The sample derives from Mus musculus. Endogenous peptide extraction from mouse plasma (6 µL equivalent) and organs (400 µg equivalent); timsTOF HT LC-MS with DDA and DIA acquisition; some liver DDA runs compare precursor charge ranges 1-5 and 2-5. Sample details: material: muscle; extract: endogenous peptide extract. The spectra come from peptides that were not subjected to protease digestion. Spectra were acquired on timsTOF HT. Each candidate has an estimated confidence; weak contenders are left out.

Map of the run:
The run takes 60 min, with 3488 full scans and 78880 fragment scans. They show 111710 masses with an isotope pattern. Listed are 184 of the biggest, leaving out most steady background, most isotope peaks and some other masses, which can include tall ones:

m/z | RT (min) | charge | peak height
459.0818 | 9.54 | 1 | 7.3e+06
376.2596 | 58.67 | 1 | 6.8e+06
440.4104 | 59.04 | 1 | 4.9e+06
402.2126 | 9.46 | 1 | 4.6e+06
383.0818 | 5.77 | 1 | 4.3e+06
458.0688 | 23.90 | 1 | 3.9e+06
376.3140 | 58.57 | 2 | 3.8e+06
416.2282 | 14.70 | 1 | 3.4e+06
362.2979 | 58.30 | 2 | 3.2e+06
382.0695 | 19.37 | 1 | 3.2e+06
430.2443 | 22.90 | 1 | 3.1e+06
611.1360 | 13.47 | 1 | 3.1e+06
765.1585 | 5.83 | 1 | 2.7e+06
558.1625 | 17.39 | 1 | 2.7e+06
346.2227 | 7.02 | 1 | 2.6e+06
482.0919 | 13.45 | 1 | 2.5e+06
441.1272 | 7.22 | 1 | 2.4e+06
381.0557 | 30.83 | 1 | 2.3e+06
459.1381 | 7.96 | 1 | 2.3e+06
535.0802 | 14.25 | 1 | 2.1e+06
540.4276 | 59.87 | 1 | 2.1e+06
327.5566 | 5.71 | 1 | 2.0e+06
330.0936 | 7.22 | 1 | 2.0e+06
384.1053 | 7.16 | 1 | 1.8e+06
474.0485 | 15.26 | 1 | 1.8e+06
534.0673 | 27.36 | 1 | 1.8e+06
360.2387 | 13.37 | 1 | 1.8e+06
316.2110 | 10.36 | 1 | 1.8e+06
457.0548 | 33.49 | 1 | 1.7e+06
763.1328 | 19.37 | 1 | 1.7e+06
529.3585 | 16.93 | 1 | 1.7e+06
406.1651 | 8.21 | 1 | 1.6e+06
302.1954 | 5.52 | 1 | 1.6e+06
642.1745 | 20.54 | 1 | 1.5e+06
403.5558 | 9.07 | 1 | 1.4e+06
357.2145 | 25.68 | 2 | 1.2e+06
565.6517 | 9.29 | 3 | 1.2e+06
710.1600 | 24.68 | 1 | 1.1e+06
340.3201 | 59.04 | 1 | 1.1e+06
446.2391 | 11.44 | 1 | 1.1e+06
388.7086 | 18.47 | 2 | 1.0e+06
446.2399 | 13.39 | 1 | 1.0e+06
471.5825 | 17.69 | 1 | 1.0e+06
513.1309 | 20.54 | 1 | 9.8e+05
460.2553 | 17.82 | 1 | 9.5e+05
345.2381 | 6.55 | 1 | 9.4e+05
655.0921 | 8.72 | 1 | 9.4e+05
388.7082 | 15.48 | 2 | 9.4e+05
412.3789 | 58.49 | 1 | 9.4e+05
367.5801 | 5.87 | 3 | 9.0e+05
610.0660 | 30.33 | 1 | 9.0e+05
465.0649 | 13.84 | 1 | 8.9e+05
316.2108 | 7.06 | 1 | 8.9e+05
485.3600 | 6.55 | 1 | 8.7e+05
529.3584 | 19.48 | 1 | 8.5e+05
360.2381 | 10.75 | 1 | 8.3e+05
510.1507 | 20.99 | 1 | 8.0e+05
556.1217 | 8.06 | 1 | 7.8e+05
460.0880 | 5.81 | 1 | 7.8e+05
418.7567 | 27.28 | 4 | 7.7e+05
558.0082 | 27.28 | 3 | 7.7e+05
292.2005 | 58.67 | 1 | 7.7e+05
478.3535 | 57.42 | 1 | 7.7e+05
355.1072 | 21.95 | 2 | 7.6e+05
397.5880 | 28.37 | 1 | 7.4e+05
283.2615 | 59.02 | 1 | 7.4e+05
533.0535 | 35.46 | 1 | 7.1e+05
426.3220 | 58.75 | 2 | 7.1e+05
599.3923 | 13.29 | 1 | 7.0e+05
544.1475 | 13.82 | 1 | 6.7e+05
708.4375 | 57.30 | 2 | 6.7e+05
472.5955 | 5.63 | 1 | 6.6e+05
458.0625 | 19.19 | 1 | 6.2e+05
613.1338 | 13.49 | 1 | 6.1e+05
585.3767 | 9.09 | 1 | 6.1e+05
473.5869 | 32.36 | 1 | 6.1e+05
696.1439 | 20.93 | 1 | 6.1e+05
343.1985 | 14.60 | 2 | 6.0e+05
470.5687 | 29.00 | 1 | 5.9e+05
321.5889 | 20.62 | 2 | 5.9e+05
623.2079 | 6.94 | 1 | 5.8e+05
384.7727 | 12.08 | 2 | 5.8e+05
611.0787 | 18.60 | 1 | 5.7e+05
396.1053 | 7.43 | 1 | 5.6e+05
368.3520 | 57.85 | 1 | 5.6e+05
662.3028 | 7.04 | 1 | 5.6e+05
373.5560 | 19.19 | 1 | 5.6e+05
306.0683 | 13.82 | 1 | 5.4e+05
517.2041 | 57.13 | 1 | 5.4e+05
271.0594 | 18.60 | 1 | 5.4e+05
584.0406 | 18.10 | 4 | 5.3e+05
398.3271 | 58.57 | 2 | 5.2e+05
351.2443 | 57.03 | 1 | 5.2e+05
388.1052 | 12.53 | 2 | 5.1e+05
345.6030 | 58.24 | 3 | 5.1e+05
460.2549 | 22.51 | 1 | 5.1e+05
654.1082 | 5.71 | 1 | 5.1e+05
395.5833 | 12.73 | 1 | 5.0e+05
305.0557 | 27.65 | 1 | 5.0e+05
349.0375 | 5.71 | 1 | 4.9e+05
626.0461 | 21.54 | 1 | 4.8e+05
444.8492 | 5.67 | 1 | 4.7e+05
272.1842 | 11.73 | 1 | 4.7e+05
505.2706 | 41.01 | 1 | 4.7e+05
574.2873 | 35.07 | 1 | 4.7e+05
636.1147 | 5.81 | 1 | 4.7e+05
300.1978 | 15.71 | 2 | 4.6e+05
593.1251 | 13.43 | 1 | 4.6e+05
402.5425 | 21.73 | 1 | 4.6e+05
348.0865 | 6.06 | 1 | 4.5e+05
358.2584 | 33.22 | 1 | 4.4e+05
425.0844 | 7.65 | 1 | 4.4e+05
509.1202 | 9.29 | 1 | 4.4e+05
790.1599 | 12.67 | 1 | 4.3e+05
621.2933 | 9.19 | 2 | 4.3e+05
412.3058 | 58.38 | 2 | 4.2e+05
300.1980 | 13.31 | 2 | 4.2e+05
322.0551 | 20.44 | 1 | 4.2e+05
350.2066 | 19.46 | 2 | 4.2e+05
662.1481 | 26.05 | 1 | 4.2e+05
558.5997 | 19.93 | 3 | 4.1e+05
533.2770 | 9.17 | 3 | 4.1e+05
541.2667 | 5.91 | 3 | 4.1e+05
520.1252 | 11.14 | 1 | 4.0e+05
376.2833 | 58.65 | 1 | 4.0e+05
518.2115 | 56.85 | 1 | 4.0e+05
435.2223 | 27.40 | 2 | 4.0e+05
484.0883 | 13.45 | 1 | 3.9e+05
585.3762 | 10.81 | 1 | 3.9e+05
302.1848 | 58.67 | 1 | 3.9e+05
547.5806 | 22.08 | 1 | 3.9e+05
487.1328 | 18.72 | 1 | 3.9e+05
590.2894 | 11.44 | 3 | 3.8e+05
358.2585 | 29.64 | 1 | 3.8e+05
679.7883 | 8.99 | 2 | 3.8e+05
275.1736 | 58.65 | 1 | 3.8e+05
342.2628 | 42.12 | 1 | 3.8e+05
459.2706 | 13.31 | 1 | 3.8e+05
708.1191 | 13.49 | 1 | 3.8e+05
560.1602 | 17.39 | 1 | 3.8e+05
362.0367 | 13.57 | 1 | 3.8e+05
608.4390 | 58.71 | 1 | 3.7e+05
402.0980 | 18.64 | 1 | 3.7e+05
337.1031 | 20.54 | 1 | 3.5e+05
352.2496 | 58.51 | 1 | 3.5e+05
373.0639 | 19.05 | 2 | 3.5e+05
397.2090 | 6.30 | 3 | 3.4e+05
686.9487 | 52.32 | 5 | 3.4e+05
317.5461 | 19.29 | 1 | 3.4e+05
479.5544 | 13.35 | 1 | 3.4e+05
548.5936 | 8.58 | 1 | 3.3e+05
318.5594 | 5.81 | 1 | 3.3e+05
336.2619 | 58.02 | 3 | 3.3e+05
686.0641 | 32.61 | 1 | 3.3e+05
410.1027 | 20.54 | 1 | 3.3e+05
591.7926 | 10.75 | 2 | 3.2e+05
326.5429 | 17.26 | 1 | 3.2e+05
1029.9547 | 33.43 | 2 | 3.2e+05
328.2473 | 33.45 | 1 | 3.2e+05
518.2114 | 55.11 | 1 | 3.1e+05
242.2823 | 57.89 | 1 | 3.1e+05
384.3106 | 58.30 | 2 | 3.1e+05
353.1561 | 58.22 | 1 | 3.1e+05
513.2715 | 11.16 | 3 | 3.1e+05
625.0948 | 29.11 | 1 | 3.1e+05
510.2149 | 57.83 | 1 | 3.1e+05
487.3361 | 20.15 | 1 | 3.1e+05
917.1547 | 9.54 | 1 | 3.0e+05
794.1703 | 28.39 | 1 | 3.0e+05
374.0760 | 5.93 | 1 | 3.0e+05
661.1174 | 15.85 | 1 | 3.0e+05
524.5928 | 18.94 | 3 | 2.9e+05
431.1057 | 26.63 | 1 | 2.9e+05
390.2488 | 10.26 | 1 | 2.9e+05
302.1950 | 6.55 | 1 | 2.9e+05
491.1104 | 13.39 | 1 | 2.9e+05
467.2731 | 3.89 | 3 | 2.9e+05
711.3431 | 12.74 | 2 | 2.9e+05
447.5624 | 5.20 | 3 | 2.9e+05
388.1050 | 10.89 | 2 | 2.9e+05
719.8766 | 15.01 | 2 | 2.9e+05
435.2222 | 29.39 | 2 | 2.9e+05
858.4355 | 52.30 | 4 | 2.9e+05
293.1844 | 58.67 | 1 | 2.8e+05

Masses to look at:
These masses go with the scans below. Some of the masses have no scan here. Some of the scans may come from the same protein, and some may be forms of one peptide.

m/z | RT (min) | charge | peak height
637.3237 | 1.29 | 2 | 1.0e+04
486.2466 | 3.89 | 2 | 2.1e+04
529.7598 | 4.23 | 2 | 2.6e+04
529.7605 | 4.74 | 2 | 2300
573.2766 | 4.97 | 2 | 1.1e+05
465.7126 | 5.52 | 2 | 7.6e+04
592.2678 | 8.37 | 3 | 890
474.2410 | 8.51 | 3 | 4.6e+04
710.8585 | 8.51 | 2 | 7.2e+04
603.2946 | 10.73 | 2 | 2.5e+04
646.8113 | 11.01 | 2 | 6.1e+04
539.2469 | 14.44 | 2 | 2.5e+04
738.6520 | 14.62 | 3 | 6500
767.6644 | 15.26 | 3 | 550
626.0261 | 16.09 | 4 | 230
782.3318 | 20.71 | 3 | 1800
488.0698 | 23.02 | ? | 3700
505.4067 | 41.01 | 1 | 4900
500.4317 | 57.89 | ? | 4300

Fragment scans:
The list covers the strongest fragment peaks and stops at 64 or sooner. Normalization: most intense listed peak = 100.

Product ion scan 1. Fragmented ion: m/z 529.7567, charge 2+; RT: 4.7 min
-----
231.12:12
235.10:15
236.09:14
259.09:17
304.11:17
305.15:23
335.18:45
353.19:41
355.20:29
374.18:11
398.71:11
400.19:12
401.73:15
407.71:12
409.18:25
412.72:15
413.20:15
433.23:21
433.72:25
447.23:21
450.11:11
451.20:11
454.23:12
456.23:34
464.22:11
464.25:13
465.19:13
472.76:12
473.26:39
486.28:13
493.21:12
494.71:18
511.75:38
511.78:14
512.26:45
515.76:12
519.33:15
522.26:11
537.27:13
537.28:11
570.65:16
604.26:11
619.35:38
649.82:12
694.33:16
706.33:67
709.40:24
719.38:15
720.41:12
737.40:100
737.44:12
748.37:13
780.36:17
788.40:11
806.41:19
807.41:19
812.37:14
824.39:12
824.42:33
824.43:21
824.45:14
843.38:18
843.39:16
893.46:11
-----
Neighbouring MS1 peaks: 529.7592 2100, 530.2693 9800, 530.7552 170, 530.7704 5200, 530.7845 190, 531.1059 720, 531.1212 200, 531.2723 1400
Putative IDs:
* SKHPSSISSE - 0.99
Protein: Seminal vesicle secretory protein 5 (Svs5, P30933)
Matched peaks: 304.11 -> y3-H2O | 335.18 -> b3-H2O | 353.19 -> b3 | 412.72 -> b8^2+ | 413.20 -> y8-H2O^2+ | 447.23 -> b9-H2O^2+ | 456.23 -> b9^2+ | 537.28 -> b5 | 706.33 -> y7 | 709.40 -> a7 | 719.38 -> b7-H2O | 737.40 -> b7 | 806.41 -> b8-H2O | 807.41 -> b8-NH3 | 824.42 -> b8 | 843.38 -> y8 | 893.46 -> b9-H2O

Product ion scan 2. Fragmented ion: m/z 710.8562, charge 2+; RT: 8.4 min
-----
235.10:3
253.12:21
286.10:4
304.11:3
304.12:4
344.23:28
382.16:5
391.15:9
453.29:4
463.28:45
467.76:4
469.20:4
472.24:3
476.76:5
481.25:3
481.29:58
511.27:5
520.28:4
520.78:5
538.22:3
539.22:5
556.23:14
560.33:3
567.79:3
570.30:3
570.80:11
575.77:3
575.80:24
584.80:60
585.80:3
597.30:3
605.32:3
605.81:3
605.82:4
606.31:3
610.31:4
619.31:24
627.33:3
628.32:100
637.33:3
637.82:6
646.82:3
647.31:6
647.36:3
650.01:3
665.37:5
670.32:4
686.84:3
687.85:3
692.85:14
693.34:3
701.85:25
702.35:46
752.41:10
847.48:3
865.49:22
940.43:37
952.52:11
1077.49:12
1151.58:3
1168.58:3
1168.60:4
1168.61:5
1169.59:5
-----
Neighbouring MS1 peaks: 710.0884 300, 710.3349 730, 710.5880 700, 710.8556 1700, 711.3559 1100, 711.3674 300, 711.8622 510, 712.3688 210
Putative IDs:
* KSKHPSSISSESF - 0.99
Protein: Seminal vesicle secretory protein 5 (Svs5, P30933)
Matched peaks: 253.12 -> y2 | 344.23 -> b3 | 382.16 -> y3 | 391.15 -> internal-SSES | 453.29 -> a4 | 463.28 -> b4-H2O | 467.76 -> b9-H2O^2+ | 469.20 -> y4 | 472.24 -> internal-PSSIS | 476.76 -> b9^2+ | 481.29 -> b4 | 511.27 -> b10-H2O^2+ | 520.28 -> b10^2+ | 520.78 -> b10^2+ iso1 | 538.22 -> y5-H2O | 556.23 -> y5 | 560.33 -> b5-H2O | 575.80 -> b11-H2O^2+ | 584.80 -> b11^2+ | 619.31 -> b12-H2O^2+ | 628.32 -> b12^2+ | 646.82 -> y12^2+ | 647.36 -> b6-H2O | 665.37 -> b6 | 701.85 -> p-H2O^2+ | 702.35 -> p-NH3^2+ | 752.41 -> b7 | 847.48 -> b8-H2O | 865.49 -> b8 | 940.43 -> y9 | 952.52 -> b9 | 1077.49 -> y10 | 1151.58 -> b11-NH3 | 1168.60 -> b11 | 1169.59 -> b11 iso1

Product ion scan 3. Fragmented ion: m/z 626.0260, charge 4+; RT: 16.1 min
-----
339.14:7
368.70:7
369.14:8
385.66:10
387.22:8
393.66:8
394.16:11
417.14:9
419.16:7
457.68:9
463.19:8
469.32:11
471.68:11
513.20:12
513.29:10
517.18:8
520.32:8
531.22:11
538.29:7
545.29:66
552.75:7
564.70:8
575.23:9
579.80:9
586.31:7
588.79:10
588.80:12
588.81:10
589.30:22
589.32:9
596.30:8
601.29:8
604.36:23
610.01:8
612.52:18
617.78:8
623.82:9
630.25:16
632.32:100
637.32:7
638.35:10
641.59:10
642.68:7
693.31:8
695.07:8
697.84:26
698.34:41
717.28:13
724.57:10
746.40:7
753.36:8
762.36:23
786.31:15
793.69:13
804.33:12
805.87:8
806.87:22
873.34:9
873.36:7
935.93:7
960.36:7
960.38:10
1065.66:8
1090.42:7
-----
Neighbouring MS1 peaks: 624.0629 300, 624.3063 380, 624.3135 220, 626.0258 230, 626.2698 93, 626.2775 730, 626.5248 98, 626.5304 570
Putative IDs:
* FHEESSSSSEMSSSGGHFGLKMR - 0.90
Protein: Seminal vesicle secretory protein 5 (Svs5, P30933)
Matched peaks: 393.66 -> b7-H2O^2+ | 545.29 -> y10^2+ | 579.80 -> y11-H2O^2+ | 588.80 -> y11^2+ | 604.36 -> y5 | 630.25 -> b5 | 632.32 -> y12^2+ | 697.84 -> y13^2+ | 698.34 -> y13^2+ iso1 | 717.28 -> b6 | 753.36 -> y14-H2O^2+ | 762.36 -> y14^2+ | 786.31 -> b7-H2O | 804.33 -> b7 | 805.87 -> y15^2+ | 873.34 -> b8-H2O | 960.38 -> b9-H2O

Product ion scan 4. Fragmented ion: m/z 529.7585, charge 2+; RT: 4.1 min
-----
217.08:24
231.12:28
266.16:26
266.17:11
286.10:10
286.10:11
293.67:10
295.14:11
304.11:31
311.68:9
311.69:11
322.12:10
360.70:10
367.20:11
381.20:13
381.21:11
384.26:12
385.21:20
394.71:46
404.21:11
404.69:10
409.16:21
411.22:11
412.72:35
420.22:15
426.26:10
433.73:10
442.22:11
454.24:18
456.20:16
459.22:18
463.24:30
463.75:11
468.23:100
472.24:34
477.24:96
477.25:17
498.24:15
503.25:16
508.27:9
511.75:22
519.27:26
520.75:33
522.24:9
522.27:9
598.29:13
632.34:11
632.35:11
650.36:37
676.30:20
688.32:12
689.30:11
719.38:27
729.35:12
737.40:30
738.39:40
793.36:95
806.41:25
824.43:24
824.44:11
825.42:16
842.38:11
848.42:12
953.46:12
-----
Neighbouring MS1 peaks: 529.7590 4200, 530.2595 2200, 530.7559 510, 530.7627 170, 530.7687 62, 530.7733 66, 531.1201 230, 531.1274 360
Putative IDs:
* KHPSSISSES - 0.99
Protein: Seminal vesicle secretory protein 5 (Svs5, P30933)
Matched peaks: 217.08 -> y2-H2O | 266.16 -> b2 | 304.11 -> y3-H2O | 322.12 -> y3 | 385.21 -> internal-PSSI | 409.16 -> y4 | 412.72 -> b8^2+ | 468.23 -> b9-H2O^2+ | 472.24 -> internal-PSSIS | 477.24 -> b9^2+ | 519.27 -> b5-H2O | 520.75 -> p-H2O^2+ | 522.24 -> y5 | 632.35 -> b6-H2O | 650.36 -> b6 | 719.38 -> b7-H2O | 737.40 -> b7 | 793.36 -> y8 | 806.41 -> b8-H2O | 824.43 -> b8 | 953.46 -> b9

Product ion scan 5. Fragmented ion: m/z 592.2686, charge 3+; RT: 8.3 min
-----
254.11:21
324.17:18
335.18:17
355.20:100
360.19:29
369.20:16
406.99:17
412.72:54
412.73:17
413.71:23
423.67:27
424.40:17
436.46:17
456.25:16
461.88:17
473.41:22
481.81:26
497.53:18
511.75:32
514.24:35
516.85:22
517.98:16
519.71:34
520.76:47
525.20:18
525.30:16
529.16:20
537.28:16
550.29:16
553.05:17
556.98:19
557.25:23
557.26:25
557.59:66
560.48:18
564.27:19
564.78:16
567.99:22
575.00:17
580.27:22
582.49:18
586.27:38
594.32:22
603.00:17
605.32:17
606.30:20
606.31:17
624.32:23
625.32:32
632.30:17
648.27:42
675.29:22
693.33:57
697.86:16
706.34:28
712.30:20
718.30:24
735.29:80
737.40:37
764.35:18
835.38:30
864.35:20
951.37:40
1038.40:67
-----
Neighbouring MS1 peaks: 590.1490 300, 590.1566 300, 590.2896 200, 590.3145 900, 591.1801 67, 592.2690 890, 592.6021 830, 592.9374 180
Relative to scan 1, the neutral mass is about 716.29 Da heavier. The peaks in common include that scan's b5, b7 and b8^2+.
Putative IDs:
* SKHPSSISSESFHEES - 0.99
Protein: Seminal vesicle secretory protein 5 (Svs5, P30933)
Matched peaks: 335.18 -> b3-H2O | 360.19 -> b7-H2O^2+ | 369.20 -> b7^2+ | 412.72 -> b8^2+ | 423.67 -> y7-H2O^2+ | 511.75 -> b10-H2O^2+ | 519.71 -> y9^2+ | 520.76 -> b10^2+ | 537.28 -> b5 | 564.27 -> b11^2+ | 586.27 -> p-H2O^3+ | 606.30 -> b6-H2O | 624.32 -> b6 | 648.27 -> y5 | 706.34 -> b13^2+ | 735.29 -> y6 | 737.40 -> b7 | 835.38 -> b15^2+ | 864.35 -> y7 | 951.37 -> y8 | 1038.40 -> y9

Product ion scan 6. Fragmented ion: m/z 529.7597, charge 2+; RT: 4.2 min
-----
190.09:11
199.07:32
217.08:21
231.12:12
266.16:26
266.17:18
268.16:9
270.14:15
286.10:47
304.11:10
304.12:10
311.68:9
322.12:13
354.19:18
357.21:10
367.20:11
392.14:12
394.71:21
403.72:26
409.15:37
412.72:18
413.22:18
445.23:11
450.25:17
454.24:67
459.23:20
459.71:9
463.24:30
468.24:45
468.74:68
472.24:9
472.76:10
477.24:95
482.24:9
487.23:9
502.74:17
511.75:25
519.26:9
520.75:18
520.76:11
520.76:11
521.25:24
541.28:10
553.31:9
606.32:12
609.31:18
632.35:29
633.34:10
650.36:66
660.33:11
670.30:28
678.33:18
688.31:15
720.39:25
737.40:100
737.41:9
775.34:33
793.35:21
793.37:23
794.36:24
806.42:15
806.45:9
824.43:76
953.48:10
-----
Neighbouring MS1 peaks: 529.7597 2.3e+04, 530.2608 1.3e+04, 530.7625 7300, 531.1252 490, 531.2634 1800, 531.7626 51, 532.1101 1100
The same precursor as scan 4 and at about the same time. Recurring here: that scan's b7, b8, b8^2+, b9, b9^2+, y3, y4 and y8.
Putative IDs:
* KHPSSISSES - 0.99
Protein: Seminal vesicle secretory protein 5 (Svs5, P30933)
Matched peaks: 217.08 -> y2-H2O | 266.16 -> b2 | 304.12 -> y3-H2O | 322.12 -> y3 | 403.72 -> b8-H2O^2+ | 409.15 -> y4 | 412.72 -> b8^2+ | 413.22 -> b8^2+ iso1 | 450.25 -> b4 | 468.24 -> b9-H2O^2+ | 472.24 -> internal-PSSIS | 477.24 -> b9^2+ | 519.26 -> b5-H2O | 520.76 -> p-H2O^2+ | 521.25 -> p-NH3^2+ | 632.35 -> b6-H2O | 633.34 -> b6-NH3 | 650.36 -> b6 | 737.40 -> b7 | 775.34 -> y8-H2O | 793.35 -> y8 | 806.42 -> b8-H2O | 824.43 -> b8 | 953.48 -> b9

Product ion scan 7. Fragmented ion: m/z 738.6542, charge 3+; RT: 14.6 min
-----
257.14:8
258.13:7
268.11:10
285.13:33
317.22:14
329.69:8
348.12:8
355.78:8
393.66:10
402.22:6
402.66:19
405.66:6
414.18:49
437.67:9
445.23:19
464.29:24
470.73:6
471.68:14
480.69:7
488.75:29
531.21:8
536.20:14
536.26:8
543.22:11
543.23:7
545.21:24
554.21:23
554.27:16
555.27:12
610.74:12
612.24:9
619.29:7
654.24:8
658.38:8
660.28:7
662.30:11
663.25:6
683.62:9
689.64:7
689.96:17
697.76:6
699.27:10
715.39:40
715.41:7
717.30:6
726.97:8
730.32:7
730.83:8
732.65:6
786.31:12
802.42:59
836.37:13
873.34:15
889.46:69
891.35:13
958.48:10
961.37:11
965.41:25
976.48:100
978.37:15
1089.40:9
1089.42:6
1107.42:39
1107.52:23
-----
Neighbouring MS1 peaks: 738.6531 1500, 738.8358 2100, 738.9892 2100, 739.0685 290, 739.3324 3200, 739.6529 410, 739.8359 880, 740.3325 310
Against scan 3, the neutral mass is about 287.13 Da lighter. Shifted by that mass, divided by the ion's charge: scan 3's y11^2+ to 445.23 (y9^2+ here), y12^2+ to 488.75 (y10^2+ here), y13^2+ to 554.27 (y11^2+ here), y15^2+ to 662.30 (y13^2+ here).
Putative IDs:
* FHEESSSSSEMSSSGGHFGLK - 0.99
Protein: Seminal vesicle secretory protein 5 (Svs5, P30933)
Matched peaks: 257.14 -> a2 | 285.13 -> b2 | 317.22 -> y3 | 329.69 -> y6^2+ | 348.12 -> internal-SEM | 393.66 -> b7-H2O^2+ | 402.66 -> b7^2+ | 414.18 -> b3 | 445.23 -> y9^2+ | 464.29 -> y4 | 480.69 -> b9-H2O^2+ | 488.75 -> y10^2+ | 543.22 -> b4 | 545.21 -> b10-H2O^2+ | 554.21 -> b10^2+ | 554.27 -> y11^2+ | 610.74 -> b11-H2O^2+ | 612.24 -> b5-H2O | 654.24 -> b12-H2O^2+ | 662.30 -> y13^2+ | 663.25 -> b12^2+ | 697.76 -> b13-H2O^2+ | 699.27 -> b6-H2O | 715.39 -> y7 | 732.65 -> p-H2O^3+ | 786.31 -> b7-H2O | 802.42 -> y8 | 836.37 -> y17^2+ | 873.34 -> b8-H2O | 889.46 -> y9 | 891.35 -> b8 | 958.48 -> y10-H2O | 965.41 -> y19^2+ | 976.48 -> y10 | 978.37 -> b9 | 1089.42 -> b10-H2O | 1107.42 -> b10 | 1107.52 -> y11

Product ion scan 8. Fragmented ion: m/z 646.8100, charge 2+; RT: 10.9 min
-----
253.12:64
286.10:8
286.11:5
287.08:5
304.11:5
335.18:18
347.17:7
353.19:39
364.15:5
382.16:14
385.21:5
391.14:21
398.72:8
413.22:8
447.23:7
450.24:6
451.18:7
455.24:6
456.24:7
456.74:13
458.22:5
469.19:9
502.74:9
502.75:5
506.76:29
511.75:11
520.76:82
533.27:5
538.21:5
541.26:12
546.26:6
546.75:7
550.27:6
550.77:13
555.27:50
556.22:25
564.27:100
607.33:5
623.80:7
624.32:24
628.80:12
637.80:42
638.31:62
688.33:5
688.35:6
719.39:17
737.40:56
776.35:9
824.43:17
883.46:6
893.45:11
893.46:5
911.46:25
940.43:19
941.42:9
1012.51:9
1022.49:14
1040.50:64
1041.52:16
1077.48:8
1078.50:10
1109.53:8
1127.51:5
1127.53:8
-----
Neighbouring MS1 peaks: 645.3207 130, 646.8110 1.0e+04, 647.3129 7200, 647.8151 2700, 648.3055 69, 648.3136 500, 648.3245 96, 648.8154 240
Compared with scan 2, the neutral mass is about 128.09 Da lighter. Shared peaks include that scan's y2, y3, y4, y5, y9 and y10. Moved by the same mass, divided by the ion's charge: scan 2's b4 to 353.19 (b3 here), b7 to 624.32 (b6 here), b8 to 737.40 (b7 here), b9 to 824.43 (b8 here), b10^2+ to 456.24 (b9^2+ here).
Putative IDs:
* SKHPSSISSESF - 0.99
Protein: Seminal vesicle secretory protein 5 (Svs5, P30933)
Matched peaks: 253.12 -> y2 | 304.11 -> internal-SSE | 335.18 -> b3-H2O | 353.19 -> b3 | 364.15 -> y3-H2O | 382.16 -> y3 | 385.21 -> internal-PSSI | 391.14 -> internal-SSES | 447.23 -> b9-H2O^2+ | 450.24 -> b4 | 451.18 -> y4-H2O | 456.24 -> b9^2+ | 469.19 -> y4 | 511.75 -> b10-H2O^2+ | 520.76 -> b10^2+ | 538.21 -> y5-H2O | 555.27 -> b11-H2O^2+ | 556.22 -> y5 | 564.27 -> b11^2+ | 624.32 -> b6 | 637.80 -> p-H2O^2+ | 638.31 -> p-NH3^2+ | 719.39 -> b7-H2O | 737.40 -> b7 | 824.43 -> b8 | 883.46 -> a9 | 893.45 -> b9-H2O | 911.46 -> b9 | 940.43 -> y9 | 1012.51 -> a10 | 1022.49 -> b10-H2O | 1040.50 -> b10 | 1077.48 -> y10 | 1109.53 -> b11-H2O | 1127.53 -> b11

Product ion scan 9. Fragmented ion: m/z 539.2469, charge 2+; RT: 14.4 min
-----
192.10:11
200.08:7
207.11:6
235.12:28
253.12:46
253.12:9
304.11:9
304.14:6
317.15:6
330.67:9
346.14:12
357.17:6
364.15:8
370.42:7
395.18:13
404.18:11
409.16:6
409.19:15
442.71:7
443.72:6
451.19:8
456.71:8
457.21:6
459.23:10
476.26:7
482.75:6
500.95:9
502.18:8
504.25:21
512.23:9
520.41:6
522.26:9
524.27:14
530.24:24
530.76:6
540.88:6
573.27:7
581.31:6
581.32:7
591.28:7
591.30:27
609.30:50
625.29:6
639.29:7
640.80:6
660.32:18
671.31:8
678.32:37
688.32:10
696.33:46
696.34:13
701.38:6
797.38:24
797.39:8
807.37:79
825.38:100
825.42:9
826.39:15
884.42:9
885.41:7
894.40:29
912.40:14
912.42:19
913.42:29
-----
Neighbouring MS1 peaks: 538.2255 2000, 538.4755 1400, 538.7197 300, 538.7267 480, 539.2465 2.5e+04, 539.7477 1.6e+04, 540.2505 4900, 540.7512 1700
Against scan 8, the neutral mass is about 215.13 Da lighter. Shared peaks include that scan's y2. Shifted by that mass: scan 8's b4 to 235.12 (b2 here), b6 to 409.19 (b4 here), b7 to 522.26 (b5 here), b8 to 609.30 (b6 here), b9 to 696.33 (b7 here).
Putative IDs:
* HPSSISSESF - 0.99
Protein: Seminal vesicle secretory protein 5 (Svs5, P30933)
Matched peaks: 235.12 -> b2 | 253.12 -> y2 | 304.11 -> internal-SSE | 304.14 -> b3-H2O | 364.15 -> y3-H2O | 404.18 -> b8-H2O^2+ | 409.19 -> b4 | 451.19 -> y4-H2O | 456.71 -> b9^2+ | 504.25 -> b5-H2O | 522.26 -> b5 | 530.24 -> p-H2O^2+ | 591.28 -> b6-H2O | 609.30 -> b6 | 678.32 -> b7-H2O | 696.33 -> b7 | 797.38 -> a8 | 807.37 -> b8-H2O | 825.38 -> b8 | 894.40 -> b9-H2O | 912.40 -> b9

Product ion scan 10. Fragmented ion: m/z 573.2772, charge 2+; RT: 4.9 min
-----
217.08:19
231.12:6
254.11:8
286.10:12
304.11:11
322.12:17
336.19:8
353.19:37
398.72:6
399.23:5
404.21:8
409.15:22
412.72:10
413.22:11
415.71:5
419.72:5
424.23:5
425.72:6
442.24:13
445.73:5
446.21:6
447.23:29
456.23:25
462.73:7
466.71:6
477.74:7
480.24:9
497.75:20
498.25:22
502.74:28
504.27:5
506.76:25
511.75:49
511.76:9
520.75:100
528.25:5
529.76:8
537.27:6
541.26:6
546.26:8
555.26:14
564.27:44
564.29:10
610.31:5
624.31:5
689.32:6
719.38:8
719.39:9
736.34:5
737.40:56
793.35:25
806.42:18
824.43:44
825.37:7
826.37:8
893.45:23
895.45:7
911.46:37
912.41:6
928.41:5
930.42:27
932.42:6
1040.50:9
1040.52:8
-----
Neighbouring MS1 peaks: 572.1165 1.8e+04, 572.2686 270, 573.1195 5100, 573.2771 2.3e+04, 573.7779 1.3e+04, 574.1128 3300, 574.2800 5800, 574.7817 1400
Against scan 6, the neutral mass is about 87.04 Da heavier. Recurring here: scan 6's y3, y4 and y8. Moved by the same mass: scan 6's b2 to 353.19 (b3 here), b4 to 537.27 (b5 here), b6 to 737.40 (b7 here), b7 to 824.43 (b8 here), b8 to 911.46 (b9 here).
Putative IDs:
* SKHPSSISSES - 0.99
Protein: Seminal vesicle secretory protein 5 (Svs5, P30933)
Matched peaks: 217.08 -> y2-H2O | 304.11 -> y3-H2O | 322.12 -> y3 | 353.19 -> b3 | 409.15 -> y4 | 412.72 -> b8^2+ | 447.23 -> b9-H2O^2+ | 456.23 -> b9^2+ | 511.75 -> b10-H2O^2+ | 520.75 -> b10^2+ | 529.76 -> y10^2+ | 537.27 -> b5 | 564.27 -> p-H2O^2+ | 624.31 -> b6 | 719.38 -> b7-H2O | 737.40 -> b7 | 793.35 -> y8 | 806.42 -> b8-H2O | 824.43 -> b8 | 893.45 -> b9-H2O | 911.46 -> b9 | 912.41 -> y9-H2O | 930.42 -> y9 | 1040.50 -> b10

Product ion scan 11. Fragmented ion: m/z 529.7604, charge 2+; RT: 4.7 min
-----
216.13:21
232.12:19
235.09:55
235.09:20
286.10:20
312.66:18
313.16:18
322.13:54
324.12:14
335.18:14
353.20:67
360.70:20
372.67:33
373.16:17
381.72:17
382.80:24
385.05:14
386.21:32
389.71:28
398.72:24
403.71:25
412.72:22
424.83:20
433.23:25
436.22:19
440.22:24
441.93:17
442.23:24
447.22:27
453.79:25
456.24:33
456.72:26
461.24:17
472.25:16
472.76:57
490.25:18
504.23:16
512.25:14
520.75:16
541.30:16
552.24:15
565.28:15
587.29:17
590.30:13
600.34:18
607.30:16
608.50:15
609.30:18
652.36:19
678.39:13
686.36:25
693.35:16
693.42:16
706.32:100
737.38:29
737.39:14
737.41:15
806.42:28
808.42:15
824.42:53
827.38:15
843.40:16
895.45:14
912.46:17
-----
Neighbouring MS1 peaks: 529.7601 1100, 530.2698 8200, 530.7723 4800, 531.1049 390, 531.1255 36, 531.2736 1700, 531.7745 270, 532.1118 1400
The same precursor as scan 1 and at about the same time. The peaks in common include that scan's b3, b7, b8, b8^2+, b9^2+ and y7.
Putative IDs:
* SKHPSSISSE - 0.99
Protein: Seminal vesicle secretory protein 5 (Svs5, P30933)
Matched peaks: 216.13 -> b2 | 235.09 -> y2 | 312.66 -> b6^2+ | 322.13 -> y3 | 335.18 -> b3-H2O | 353.20 -> b3 | 403.71 -> b8-H2O^2+ | 412.72 -> b8^2+ | 447.22 -> b9-H2O^2+ | 456.24 -> b9^2+ | 472.25 -> internal-PSSIS | 504.23 -> y5-H2O | 520.75 -> p-H2O^2+ | 706.32 -> y7 | 737.39 -> b7 | 806.42 -> b8-H2O | 824.42 -> b8 | 843.40 -> y8

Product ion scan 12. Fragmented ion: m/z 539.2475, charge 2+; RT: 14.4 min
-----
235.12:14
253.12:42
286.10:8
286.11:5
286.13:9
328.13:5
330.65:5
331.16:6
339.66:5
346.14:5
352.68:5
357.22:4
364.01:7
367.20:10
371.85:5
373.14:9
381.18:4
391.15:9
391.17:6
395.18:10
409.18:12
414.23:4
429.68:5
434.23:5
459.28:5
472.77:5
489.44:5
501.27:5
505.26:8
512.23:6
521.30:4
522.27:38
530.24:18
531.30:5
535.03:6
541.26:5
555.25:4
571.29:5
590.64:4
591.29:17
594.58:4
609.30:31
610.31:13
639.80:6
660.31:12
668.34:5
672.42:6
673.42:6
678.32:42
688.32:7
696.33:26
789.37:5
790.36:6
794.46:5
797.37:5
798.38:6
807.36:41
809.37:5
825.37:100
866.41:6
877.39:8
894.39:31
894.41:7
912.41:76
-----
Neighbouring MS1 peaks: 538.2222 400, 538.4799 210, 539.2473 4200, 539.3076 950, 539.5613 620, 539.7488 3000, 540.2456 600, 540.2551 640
Same precursor as scan 9 and at about the same time. Recurring here: scan 9's b2, b4, b5, b6, b7, b8, b9 and y2.
Putative IDs:
* HPSSISSESF - 0.99
Protein: Seminal vesicle secretory protein 5 (Svs5, P30933)
Matched peaks: 235.12 -> b2 | 253.12 -> y2 | 391.15 -> internal-SSES | 391.17 -> b4-H2O | 409.18 -> b4 | 522.27 -> b5 | 530.24 -> p-H2O^2+ | 591.29 -> b6-H2O | 609.30 -> b6 | 668.34 -> a7 | 678.32 -> b7-H2O | 696.33 -> b7 | 807.36 -> b8-H2O | 825.37 -> b8 | 894.39 -> b9-H2O | 912.41 -> b9

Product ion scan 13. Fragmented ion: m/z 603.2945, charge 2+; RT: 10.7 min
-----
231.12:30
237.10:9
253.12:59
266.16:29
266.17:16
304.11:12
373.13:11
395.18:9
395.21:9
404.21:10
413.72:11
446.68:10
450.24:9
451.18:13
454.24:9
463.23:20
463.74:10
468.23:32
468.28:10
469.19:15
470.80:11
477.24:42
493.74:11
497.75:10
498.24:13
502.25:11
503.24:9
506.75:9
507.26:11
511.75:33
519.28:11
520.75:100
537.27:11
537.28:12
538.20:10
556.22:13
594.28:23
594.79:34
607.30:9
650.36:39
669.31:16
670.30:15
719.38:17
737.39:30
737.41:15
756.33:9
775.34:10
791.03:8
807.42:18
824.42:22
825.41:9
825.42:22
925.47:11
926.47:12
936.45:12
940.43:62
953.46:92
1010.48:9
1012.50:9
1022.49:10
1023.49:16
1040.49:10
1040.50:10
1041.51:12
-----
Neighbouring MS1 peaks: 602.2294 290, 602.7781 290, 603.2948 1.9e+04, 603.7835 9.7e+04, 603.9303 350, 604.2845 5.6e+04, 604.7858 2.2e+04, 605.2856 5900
Against scan 8, this peptide measures about 87.03 Da lighter. Shared peaks include that scan's y2, y4, y5 and y9. Shifted by that mass: scan 8's b3 to 266.17 (b2 here), b6 to 537.27 (b5 here), b7 to 650.36 (b6 here), b8 to 737.39 (b7 here), b9 to 824.42 (b8 here).
Putative IDs:
* KHPSSISSESF - 0.99
Protein: Seminal vesicle secretory protein 5 (Svs5, P30933)
Matched peaks: 253.12 -> y2 | 266.17 -> b2 | 404.21 -> b8-NH3^2+ | 450.24 -> b4 | 451.18 -> y4-H2O | 468.23 -> b9-H2O^2+ | 469.19 -> y4 | 477.24 -> b9^2+ | 511.75 -> b10-H2O^2+ | 520.75 -> b10^2+ | 537.27 -> b5 | 538.20 -> y5-H2O | 556.22 -> y5 | 594.28 -> p-H2O^2+ | 650.36 -> b6 | 669.31 -> y6 | 719.38 -> b7-H2O | 737.39 -> b7 | 756.33 -> y7 | 824.42 -> b8 | 825.42 -> b8 iso1 | 925.47 -> a9 | 926.47 -> a9 iso1 | 936.45 -> b9-NH3 | 940.43 -> y9 | 953.46 -> b9 | 1012.50 -> a10 | 1022.49 -> b10-H2O | 1023.49 -> b10-NH3 | 1040.50 -> b10 | 1041.51 -> b10 iso1

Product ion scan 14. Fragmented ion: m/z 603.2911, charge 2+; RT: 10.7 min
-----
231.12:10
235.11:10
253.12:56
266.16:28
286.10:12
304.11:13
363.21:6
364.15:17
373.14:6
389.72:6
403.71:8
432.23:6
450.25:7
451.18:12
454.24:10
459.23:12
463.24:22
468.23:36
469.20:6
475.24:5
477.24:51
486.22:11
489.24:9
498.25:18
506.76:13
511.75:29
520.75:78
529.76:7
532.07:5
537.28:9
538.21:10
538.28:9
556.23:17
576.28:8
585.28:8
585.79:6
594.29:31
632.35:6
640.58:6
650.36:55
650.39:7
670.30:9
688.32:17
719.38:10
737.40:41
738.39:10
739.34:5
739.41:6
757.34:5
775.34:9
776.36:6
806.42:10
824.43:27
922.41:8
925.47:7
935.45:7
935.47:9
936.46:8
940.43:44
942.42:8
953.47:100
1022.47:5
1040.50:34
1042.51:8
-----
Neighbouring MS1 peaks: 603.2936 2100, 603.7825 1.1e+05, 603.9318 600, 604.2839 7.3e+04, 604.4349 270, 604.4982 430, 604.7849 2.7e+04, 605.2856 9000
The same precursor as scan 13 and at about the same time. The peaks in common include scan 13's b9, b9^2+, b10, b10^2+, y2, y4, y5 and y9.
Putative IDs:
* KHPSSISSESF - 0.99
Protein: Seminal vesicle secretory protein 5 (Svs5, P30933)
Matched peaks: 235.11 -> y2-H2O | 253.12 -> y2 | 266.16 -> b2 | 363.21 -> b3 | 364.15 -> y3-H2O | 403.71 -> b8-H2O^2+ | 432.23 -> b4-H2O | 450.25 -> b4 | 451.18 -> y4-H2O | 468.23 -> b9-H2O^2+ | 469.20 -> y4 | 477.24 -> b9^2+ | 511.75 -> b10-H2O^2+ | 520.75 -> b10^2+ | 537.28 -> b5 | 538.21 -> y5-H2O | 556.23 -> y5 | 594.29 -> p-H2O^2+ | 632.35 -> b6-H2O | 650.36 -> b6 | 719.38 -> b7-H2O | 737.40 -> b7 | 806.42 -> b8-H2O | 824.43 -> b8 | 922.41 -> y9-H2O | 925.47 -> a9 | 935.45 -> b9-H2O | 936.46 -> b9-H2O iso1 | 940.43 -> y9 | 953.47 -> b9 | 1040.50 -> b10

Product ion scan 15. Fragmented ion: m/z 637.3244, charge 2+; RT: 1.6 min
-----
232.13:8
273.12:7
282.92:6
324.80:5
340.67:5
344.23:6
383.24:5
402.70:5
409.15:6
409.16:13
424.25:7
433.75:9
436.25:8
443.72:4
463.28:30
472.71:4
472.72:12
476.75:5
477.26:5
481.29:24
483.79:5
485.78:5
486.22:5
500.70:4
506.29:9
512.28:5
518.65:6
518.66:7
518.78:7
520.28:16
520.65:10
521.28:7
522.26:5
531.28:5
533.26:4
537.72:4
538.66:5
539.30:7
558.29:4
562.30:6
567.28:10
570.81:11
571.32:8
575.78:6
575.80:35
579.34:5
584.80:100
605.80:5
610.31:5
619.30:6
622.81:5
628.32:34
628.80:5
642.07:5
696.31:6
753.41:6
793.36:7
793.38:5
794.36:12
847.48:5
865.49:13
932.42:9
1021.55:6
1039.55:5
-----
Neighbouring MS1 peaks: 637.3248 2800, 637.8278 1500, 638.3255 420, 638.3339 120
Relative to scan 10, this peptide measures about 128.09 Da heavier. Shared peaks include scan 10's y4 and y8. Shifted by that mass, divided by the ion's charge: that scan's b3 to 481.29 (b4 here), b7 to 865.49 (b8 here), b9 to 1039.55 (b10 here), b9^2+ to 520.28 (b10^2+ here), b10^2+ to 584.80 (b11^2+ here).
Putative IDs:
* KSKHPSSISSES - 0.99
Protein: Seminal vesicle secretory protein 5 (Svs5, P30933)
Matched peaks: 344.23 -> b3 | 409.15 -> y4 | 424.25 -> b8-H2O^2+ | 463.28 -> b4-H2O | 481.29 -> b4 | 520.28 -> b10^2+ | 575.80 -> b11-H2O^2+ | 584.80 -> b11^2+ | 628.32 -> p-H2O^2+ | 628.80 -> p-NH3^2+ | 696.31 -> y7 | 793.36 -> y8 | 847.48 -> b8-H2O | 865.49 -> b8 | 1021.55 -> b10-H2O | 1039.55 -> b10

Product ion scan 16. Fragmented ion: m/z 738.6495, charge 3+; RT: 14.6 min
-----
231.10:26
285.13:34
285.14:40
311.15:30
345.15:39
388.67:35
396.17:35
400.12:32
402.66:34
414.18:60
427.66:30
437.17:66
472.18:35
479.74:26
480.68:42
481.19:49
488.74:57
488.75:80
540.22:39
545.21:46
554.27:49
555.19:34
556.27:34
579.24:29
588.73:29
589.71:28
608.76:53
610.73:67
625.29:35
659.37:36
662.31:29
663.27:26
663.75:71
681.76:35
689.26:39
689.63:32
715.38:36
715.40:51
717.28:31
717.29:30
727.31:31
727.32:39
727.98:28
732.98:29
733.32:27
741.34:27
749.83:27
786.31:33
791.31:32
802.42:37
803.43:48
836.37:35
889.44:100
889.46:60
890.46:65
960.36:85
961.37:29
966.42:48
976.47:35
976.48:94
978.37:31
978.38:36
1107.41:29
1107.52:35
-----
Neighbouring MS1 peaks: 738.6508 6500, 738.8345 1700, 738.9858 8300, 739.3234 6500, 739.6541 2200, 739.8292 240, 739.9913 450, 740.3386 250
The same precursor as scan 7 and at about the same time. The peaks in common include scan 7's y8, y9, y10, y10^2+, y11, y11^2+, y13^2+ and y17^2+.
Putative IDs:
* FHEESSSSSEMSSSGGHFGLK - 0.99
Protein: Seminal vesicle secretory protein 5 (Svs5, P30933)
Matched peaks: 285.13 -> b2 | 402.66 -> b7^2+ | 414.18 -> b3 | 437.17 -> b8-H2O^2+ | 479.74 -> y10-H2O^2+ | 480.68 -> b9-H2O^2+ | 488.74 -> y10^2+ | 545.21 -> b10-H2O^2+ | 554.27 -> y11^2+ | 610.73 -> b11-H2O^2+ | 662.31 -> y13^2+ | 715.38 -> y7 | 717.29 -> b6 | 732.98 -> p-NH3^3+ | 786.31 -> b7-H2O | 802.42 -> y8 | 836.37 -> y17^2+ | 889.44 -> y9 | 960.36 -> b9-H2O | 976.48 -> y10 | 978.38 -> b9 | 1107.41 -> b10 | 1107.52 -> y11

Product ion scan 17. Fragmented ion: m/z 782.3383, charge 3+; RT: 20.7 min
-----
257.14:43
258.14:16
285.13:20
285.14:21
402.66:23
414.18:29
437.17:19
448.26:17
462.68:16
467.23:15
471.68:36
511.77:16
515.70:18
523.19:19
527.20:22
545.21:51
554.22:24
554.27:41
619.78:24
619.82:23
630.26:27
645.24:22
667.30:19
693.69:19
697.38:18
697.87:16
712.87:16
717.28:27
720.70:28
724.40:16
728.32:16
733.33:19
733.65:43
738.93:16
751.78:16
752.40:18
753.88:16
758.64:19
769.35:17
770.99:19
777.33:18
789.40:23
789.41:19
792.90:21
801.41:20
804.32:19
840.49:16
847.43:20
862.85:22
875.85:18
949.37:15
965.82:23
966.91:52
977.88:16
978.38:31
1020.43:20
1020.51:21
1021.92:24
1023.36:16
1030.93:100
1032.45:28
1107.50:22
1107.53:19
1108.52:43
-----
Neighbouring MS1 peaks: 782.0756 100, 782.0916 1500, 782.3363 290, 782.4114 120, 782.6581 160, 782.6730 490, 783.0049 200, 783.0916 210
Against scan 7, this peptide measures about 131.05 Da heavier. The peaks in common include scan 7's b2, b3, b7^2+, b9 and b10^2+. Moved by the same mass, divided by the ion's charge: scan 7's y9 to 1020.51 (y10 here), y10 to 1107.53 (y11 here), y10^2+ to 554.27 (y11^2+ here), y11^2+ to 619.78 (y12^2+ here), y19^2+ to 1030.93 (y20^2+ here).
Putative IDs:
* FHEESSSSSEMSSSGGHFGLKM - 0.99
Protein: Seminal vesicle secretory protein 5 (Svs5, P30933)
Matched peaks: 257.14 -> a2 | 285.14 -> b2 | 402.66 -> b7^2+ | 414.18 -> b3 | 437.17 -> b8-H2O^2+ | 448.26 -> y4 | 467.23 -> y9^2+ | 545.21 -> b10-H2O^2+ | 554.22 -> b10^2+ | 554.27 -> y11^2+ | 619.78 -> y12^2+ | 630.26 -> b5 | 717.28 -> b6 | 789.41 -> y7 | 804.32 -> b7 | 875.85 -> b17^2+ | 949.37 -> b18^2+ | 977.88 -> b19^2+ | 978.38 -> b9 | 1020.51 -> y10 | 1021.92 -> y20-H2O^2+ | 1030.93 -> y20^2+ | 1107.53 -> y11

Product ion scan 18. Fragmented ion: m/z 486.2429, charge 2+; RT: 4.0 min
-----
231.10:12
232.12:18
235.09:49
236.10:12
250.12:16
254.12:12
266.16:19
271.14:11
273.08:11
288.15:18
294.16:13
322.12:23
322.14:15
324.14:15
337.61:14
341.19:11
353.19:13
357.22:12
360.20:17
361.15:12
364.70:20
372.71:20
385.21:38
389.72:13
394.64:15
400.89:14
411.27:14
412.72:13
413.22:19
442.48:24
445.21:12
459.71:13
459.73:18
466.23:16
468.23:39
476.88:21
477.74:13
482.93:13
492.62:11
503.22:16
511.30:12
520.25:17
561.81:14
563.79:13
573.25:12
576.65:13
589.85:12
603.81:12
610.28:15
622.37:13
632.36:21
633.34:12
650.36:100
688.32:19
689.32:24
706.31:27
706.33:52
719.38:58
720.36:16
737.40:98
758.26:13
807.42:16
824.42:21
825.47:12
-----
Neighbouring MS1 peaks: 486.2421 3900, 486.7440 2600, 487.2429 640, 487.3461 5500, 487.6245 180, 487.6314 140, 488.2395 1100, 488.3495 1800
Relative to scan 1, this peptide measures about 87.03 Da lighter. The peaks in common include scan 1's y7. Moved by the same mass, divided by the ion's charge: that scan's b3 to 266.16 (b2 here), b7 to 650.36 (b6 here), b8 to 737.40 (b7 here), b9^2+ to 412.72 (b8^2+ here).
Putative IDs:
* KHPSSISSE - 0.95
Protein: Seminal vesicle secretory protein 5 (Svs5, P30933)
Matched peaks: 235.09 -> y2 | 266.16 -> b2 | 288.15 -> internal-SSI | 322.12 -> y3 | 360.20 -> b7-H2O^2+ | 385.21 -> internal-PSSI | 412.72 -> b8^2+ | 520.25 -> b5-NH3 | 622.37 -> a6 | 632.36 -> b6-H2O | 633.34 -> b6-NH3 | 650.36 -> b6 | 688.32 -> y7-H2O | 706.33 -> y7 | 719.38 -> b7-H2O | 720.36 -> b7-NH3 | 737.40 -> b7 | 824.42 -> b8

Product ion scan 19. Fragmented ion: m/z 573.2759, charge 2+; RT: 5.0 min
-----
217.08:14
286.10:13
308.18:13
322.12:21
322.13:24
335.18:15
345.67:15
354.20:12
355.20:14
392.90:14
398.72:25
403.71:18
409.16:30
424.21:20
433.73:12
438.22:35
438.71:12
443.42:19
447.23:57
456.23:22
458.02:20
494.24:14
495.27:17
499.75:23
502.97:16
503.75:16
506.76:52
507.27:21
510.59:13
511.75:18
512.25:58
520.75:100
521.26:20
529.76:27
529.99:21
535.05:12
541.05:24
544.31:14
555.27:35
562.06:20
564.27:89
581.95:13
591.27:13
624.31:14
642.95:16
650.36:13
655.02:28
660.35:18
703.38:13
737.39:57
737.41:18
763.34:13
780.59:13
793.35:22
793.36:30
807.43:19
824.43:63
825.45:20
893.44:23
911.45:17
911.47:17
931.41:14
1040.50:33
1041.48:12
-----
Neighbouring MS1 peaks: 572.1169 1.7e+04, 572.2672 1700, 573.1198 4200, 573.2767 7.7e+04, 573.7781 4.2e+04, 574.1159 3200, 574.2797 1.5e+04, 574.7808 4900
Same precursor as scan 10 and at about the same time. Shared peaks include scan 10's b9, b9^2+, b10, b10^2+, y3, y4, y8 and y10^2+.
Putative IDs:
* SKHPSSISSES - 0.99
Protein: Seminal vesicle secretory protein 5 (Svs5, P30933)
Matched peaks: 217.08 -> y2-H2O | 322.13 -> y3 | 335.18 -> b3-H2O | 403.71 -> b8-H2O^2+ | 409.16 -> y4 | 447.23 -> b9-H2O^2+ | 456.23 -> b9^2+ | 511.75 -> b10-H2O^2+ | 512.25 -> b10-NH3^2+ | 520.75 -> b10^2+ | 529.76 -> y10^2+ | 564.27 -> p-H2O^2+ | 591.27 -> y6-H2O | 624.31 -> b6 | 737.39 -> b7 | 793.36 -> y8 | 824.43 -> b8 | 893.44 -> b9-H2O | 911.45 -> b9 | 1040.50 -> b10 | 1041.48 -> y10-NH3

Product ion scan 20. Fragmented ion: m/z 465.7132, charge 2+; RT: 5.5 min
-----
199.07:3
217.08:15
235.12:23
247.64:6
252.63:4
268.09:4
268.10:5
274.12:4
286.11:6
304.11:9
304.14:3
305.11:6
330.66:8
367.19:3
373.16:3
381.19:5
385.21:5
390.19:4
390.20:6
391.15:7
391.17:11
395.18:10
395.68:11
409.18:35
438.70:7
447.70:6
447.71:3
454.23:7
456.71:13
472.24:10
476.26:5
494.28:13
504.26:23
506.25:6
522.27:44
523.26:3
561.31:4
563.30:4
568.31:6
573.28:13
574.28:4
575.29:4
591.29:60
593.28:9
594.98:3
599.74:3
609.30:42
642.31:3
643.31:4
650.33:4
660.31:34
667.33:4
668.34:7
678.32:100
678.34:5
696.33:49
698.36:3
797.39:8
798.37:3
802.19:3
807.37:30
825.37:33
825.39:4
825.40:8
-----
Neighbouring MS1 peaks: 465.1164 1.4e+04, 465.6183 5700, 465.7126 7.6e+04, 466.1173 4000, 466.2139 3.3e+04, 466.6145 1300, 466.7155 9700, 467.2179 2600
Against scan 4, the neutral mass is about 128.09 Da lighter. Moved by the same mass: scan 4's b6 to 522.27 (b5 here), b7 to 609.30 (b6 here), b8 to 696.33 (b7 here), b9 to 825.37 (b8 here).
Putative IDs:
* HPSSISSES - 0.99
Protein: Seminal vesicle secretory protein 5 (Svs5, P30933)
Matched peaks: 217.08 -> y2-H2O | 235.12 -> b2 | 304.11 -> y3-H2O | 304.14 -> b3-H2O | 381.19 -> a4 | 385.21 -> internal-PSSI | 391.15 -> y4-H2O | 391.17 -> b4-H2O | 409.18 -> b4 | 456.71 -> p-H2O^2+ | 472.24 -> internal-PSSIS | 494.28 -> a5 | 504.26 -> b5-H2O | 522.27 -> b5 | 591.29 -> b6-H2O | 609.30 -> b6 | 668.34 -> a7 | 678.32 -> b7-H2O | 696.33 -> b7 | 807.37 -> b8-H2O | 825.37 -> b8

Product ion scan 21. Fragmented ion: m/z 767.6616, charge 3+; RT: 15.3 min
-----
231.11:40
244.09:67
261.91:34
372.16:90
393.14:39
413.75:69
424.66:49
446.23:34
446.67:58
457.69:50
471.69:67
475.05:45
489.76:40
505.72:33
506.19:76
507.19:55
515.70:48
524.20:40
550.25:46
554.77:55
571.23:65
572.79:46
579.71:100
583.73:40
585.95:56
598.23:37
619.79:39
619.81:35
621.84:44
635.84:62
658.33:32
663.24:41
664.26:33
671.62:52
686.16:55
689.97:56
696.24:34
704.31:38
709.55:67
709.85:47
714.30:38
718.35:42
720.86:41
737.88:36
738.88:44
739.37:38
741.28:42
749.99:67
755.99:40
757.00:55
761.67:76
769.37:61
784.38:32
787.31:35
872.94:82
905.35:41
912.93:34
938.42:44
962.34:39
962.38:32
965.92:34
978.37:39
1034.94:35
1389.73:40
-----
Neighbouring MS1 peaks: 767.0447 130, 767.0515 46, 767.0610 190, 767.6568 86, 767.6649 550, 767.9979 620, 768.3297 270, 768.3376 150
Putative IDs:
* SFHEESSSSSEMSSSGGHFGLK - 0.60
Protein: Seminal vesicle secretory protein 5 (Svs5, P30933), if the peptide is right
Matched peaks: 372.16 -> b3 | 524.20 -> b10-H2O^2+ | 663.24 -> b12^2+ | 741.28 -> b14-H2O^2+ | 761.67 -> p-H2O^3+ | 978.37 -> b9

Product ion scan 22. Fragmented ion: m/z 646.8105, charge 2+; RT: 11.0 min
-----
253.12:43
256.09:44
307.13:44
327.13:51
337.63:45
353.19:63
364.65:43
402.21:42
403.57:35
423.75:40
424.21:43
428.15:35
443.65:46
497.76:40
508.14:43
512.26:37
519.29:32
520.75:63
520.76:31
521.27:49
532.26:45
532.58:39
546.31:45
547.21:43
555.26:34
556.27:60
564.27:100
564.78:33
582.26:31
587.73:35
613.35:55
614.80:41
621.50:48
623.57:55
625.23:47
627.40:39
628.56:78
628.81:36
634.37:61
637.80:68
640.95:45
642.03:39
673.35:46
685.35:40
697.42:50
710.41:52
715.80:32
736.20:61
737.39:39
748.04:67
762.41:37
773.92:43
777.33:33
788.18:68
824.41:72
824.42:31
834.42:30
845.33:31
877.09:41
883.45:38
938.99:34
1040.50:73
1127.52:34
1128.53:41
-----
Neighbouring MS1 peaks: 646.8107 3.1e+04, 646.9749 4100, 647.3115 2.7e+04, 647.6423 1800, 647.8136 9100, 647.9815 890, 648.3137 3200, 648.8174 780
The same precursor as scan 8 and at about the same time. Shared peaks include that scan's b3, b7, b8, b10, b10^2+, b11, b11^2+ and y2.
Putative IDs:
* SKHPSSISSESF - 0.90
Protein: Seminal vesicle secretory protein 5 (Svs5, P30933)
Matched peaks: 253.12 -> y2 | 353.19 -> b3 | 520.75 -> b10^2+ | 555.26 -> b11-H2O^2+ | 564.27 -> b11^2+ | 637.80 -> p-H2O^2+ | 737.39 -> b7 | 824.42 -> b8 | 1040.50 -> b10 | 1127.52 -> b11 | 1128.53 -> b11 iso1

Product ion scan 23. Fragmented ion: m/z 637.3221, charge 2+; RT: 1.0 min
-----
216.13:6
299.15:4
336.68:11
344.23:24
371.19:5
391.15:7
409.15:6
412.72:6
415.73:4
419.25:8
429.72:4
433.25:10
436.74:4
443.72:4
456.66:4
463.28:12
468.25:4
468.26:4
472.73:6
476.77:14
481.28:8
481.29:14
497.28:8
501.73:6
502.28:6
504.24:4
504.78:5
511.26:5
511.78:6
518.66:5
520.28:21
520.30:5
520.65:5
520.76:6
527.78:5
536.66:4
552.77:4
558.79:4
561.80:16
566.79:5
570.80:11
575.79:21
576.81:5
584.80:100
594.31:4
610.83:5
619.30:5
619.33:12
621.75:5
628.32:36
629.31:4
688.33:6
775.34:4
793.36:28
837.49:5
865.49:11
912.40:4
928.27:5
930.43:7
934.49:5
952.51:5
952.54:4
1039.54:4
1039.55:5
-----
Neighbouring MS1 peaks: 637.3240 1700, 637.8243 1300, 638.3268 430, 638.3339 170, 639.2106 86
Same precursor as scan 15. Shared peaks include scan 15's b3, b4, b8, b10, b10^2+, b11^2+, y4 and y8.
Putative IDs:
* KSKHPSSISSES - 0.99
Protein: Seminal vesicle secretory protein 5 (Svs5, P30933)
Matched peaks: 216.13 -> b2 | 344.23 -> b3 | 391.15 -> y4-H2O | 409.15 -> y4 | 433.25 -> b8^2+ | 463.28 -> b4-H2O | 468.25 -> b9-NH3^2+ | 476.77 -> b9^2+ | 481.29 -> b4 | 511.26 -> b10-H2O^2+ | 520.28 -> b10^2+ | 520.76 -> y10-H2O^2+ | 575.79 -> b11-H2O^2+ | 584.80 -> b11^2+ | 628.32 -> p-H2O^2+ | 775.34 -> y8-H2O | 793.36 -> y8 | 837.49 -> a8 | 865.49 -> b8 | 912.40 -> y9-H2O | 930.43 -> y9 | 952.51 -> b9 | 1039.55 -> b10

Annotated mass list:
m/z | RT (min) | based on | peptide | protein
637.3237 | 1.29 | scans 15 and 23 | KSKHPSSISSES | Svs5
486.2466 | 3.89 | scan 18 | KHPSSISSE | Svs5
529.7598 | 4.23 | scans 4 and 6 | KHPSSISSES | Svs5
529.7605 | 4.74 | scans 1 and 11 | SKHPSSISSE | Svs5
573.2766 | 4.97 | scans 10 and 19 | SKHPSSISSES | Svs5
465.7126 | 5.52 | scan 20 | HPSSISSES | Svs5
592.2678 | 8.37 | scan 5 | SKHPSSISSESFHEES | Svs5
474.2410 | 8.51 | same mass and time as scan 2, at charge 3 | KSKHPSSISSESF | Svs5
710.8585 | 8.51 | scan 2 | KSKHPSSISSESF | Svs5
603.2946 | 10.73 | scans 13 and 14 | KHPSSISSESF | Svs5
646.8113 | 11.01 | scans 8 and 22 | SKHPSSISSESF | Svs5
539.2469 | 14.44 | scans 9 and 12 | HPSSISSESF | Svs5
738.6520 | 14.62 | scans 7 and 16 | FHEESSSSSEMSSSGGHFGLK | Svs5
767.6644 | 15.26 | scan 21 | SFHEESSSSSEMSSSGGHFGLK (uncertain) | Svs5, if the peptide is right
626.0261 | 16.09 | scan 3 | FHEESSSSSEMSSSGGHFGLKMR | Svs5
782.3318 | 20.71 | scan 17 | FHEESSSSSEMSSSGGHFGLKM | Svs5
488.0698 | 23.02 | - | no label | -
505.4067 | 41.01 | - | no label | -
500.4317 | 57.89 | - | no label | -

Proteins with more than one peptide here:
- Scans 1, 2, 3, 4, 5, 6, 7, 8, 9, 10, 11, 12, 13, 14, 15, 16, 17, 18, 19, 20, 22 and 23: 14 peptides of Seminal vesicle secretory protein 5 (Svs5, P30933). These scans cover residues 67-101 of its 122 residues. Scan 21 may belong here too.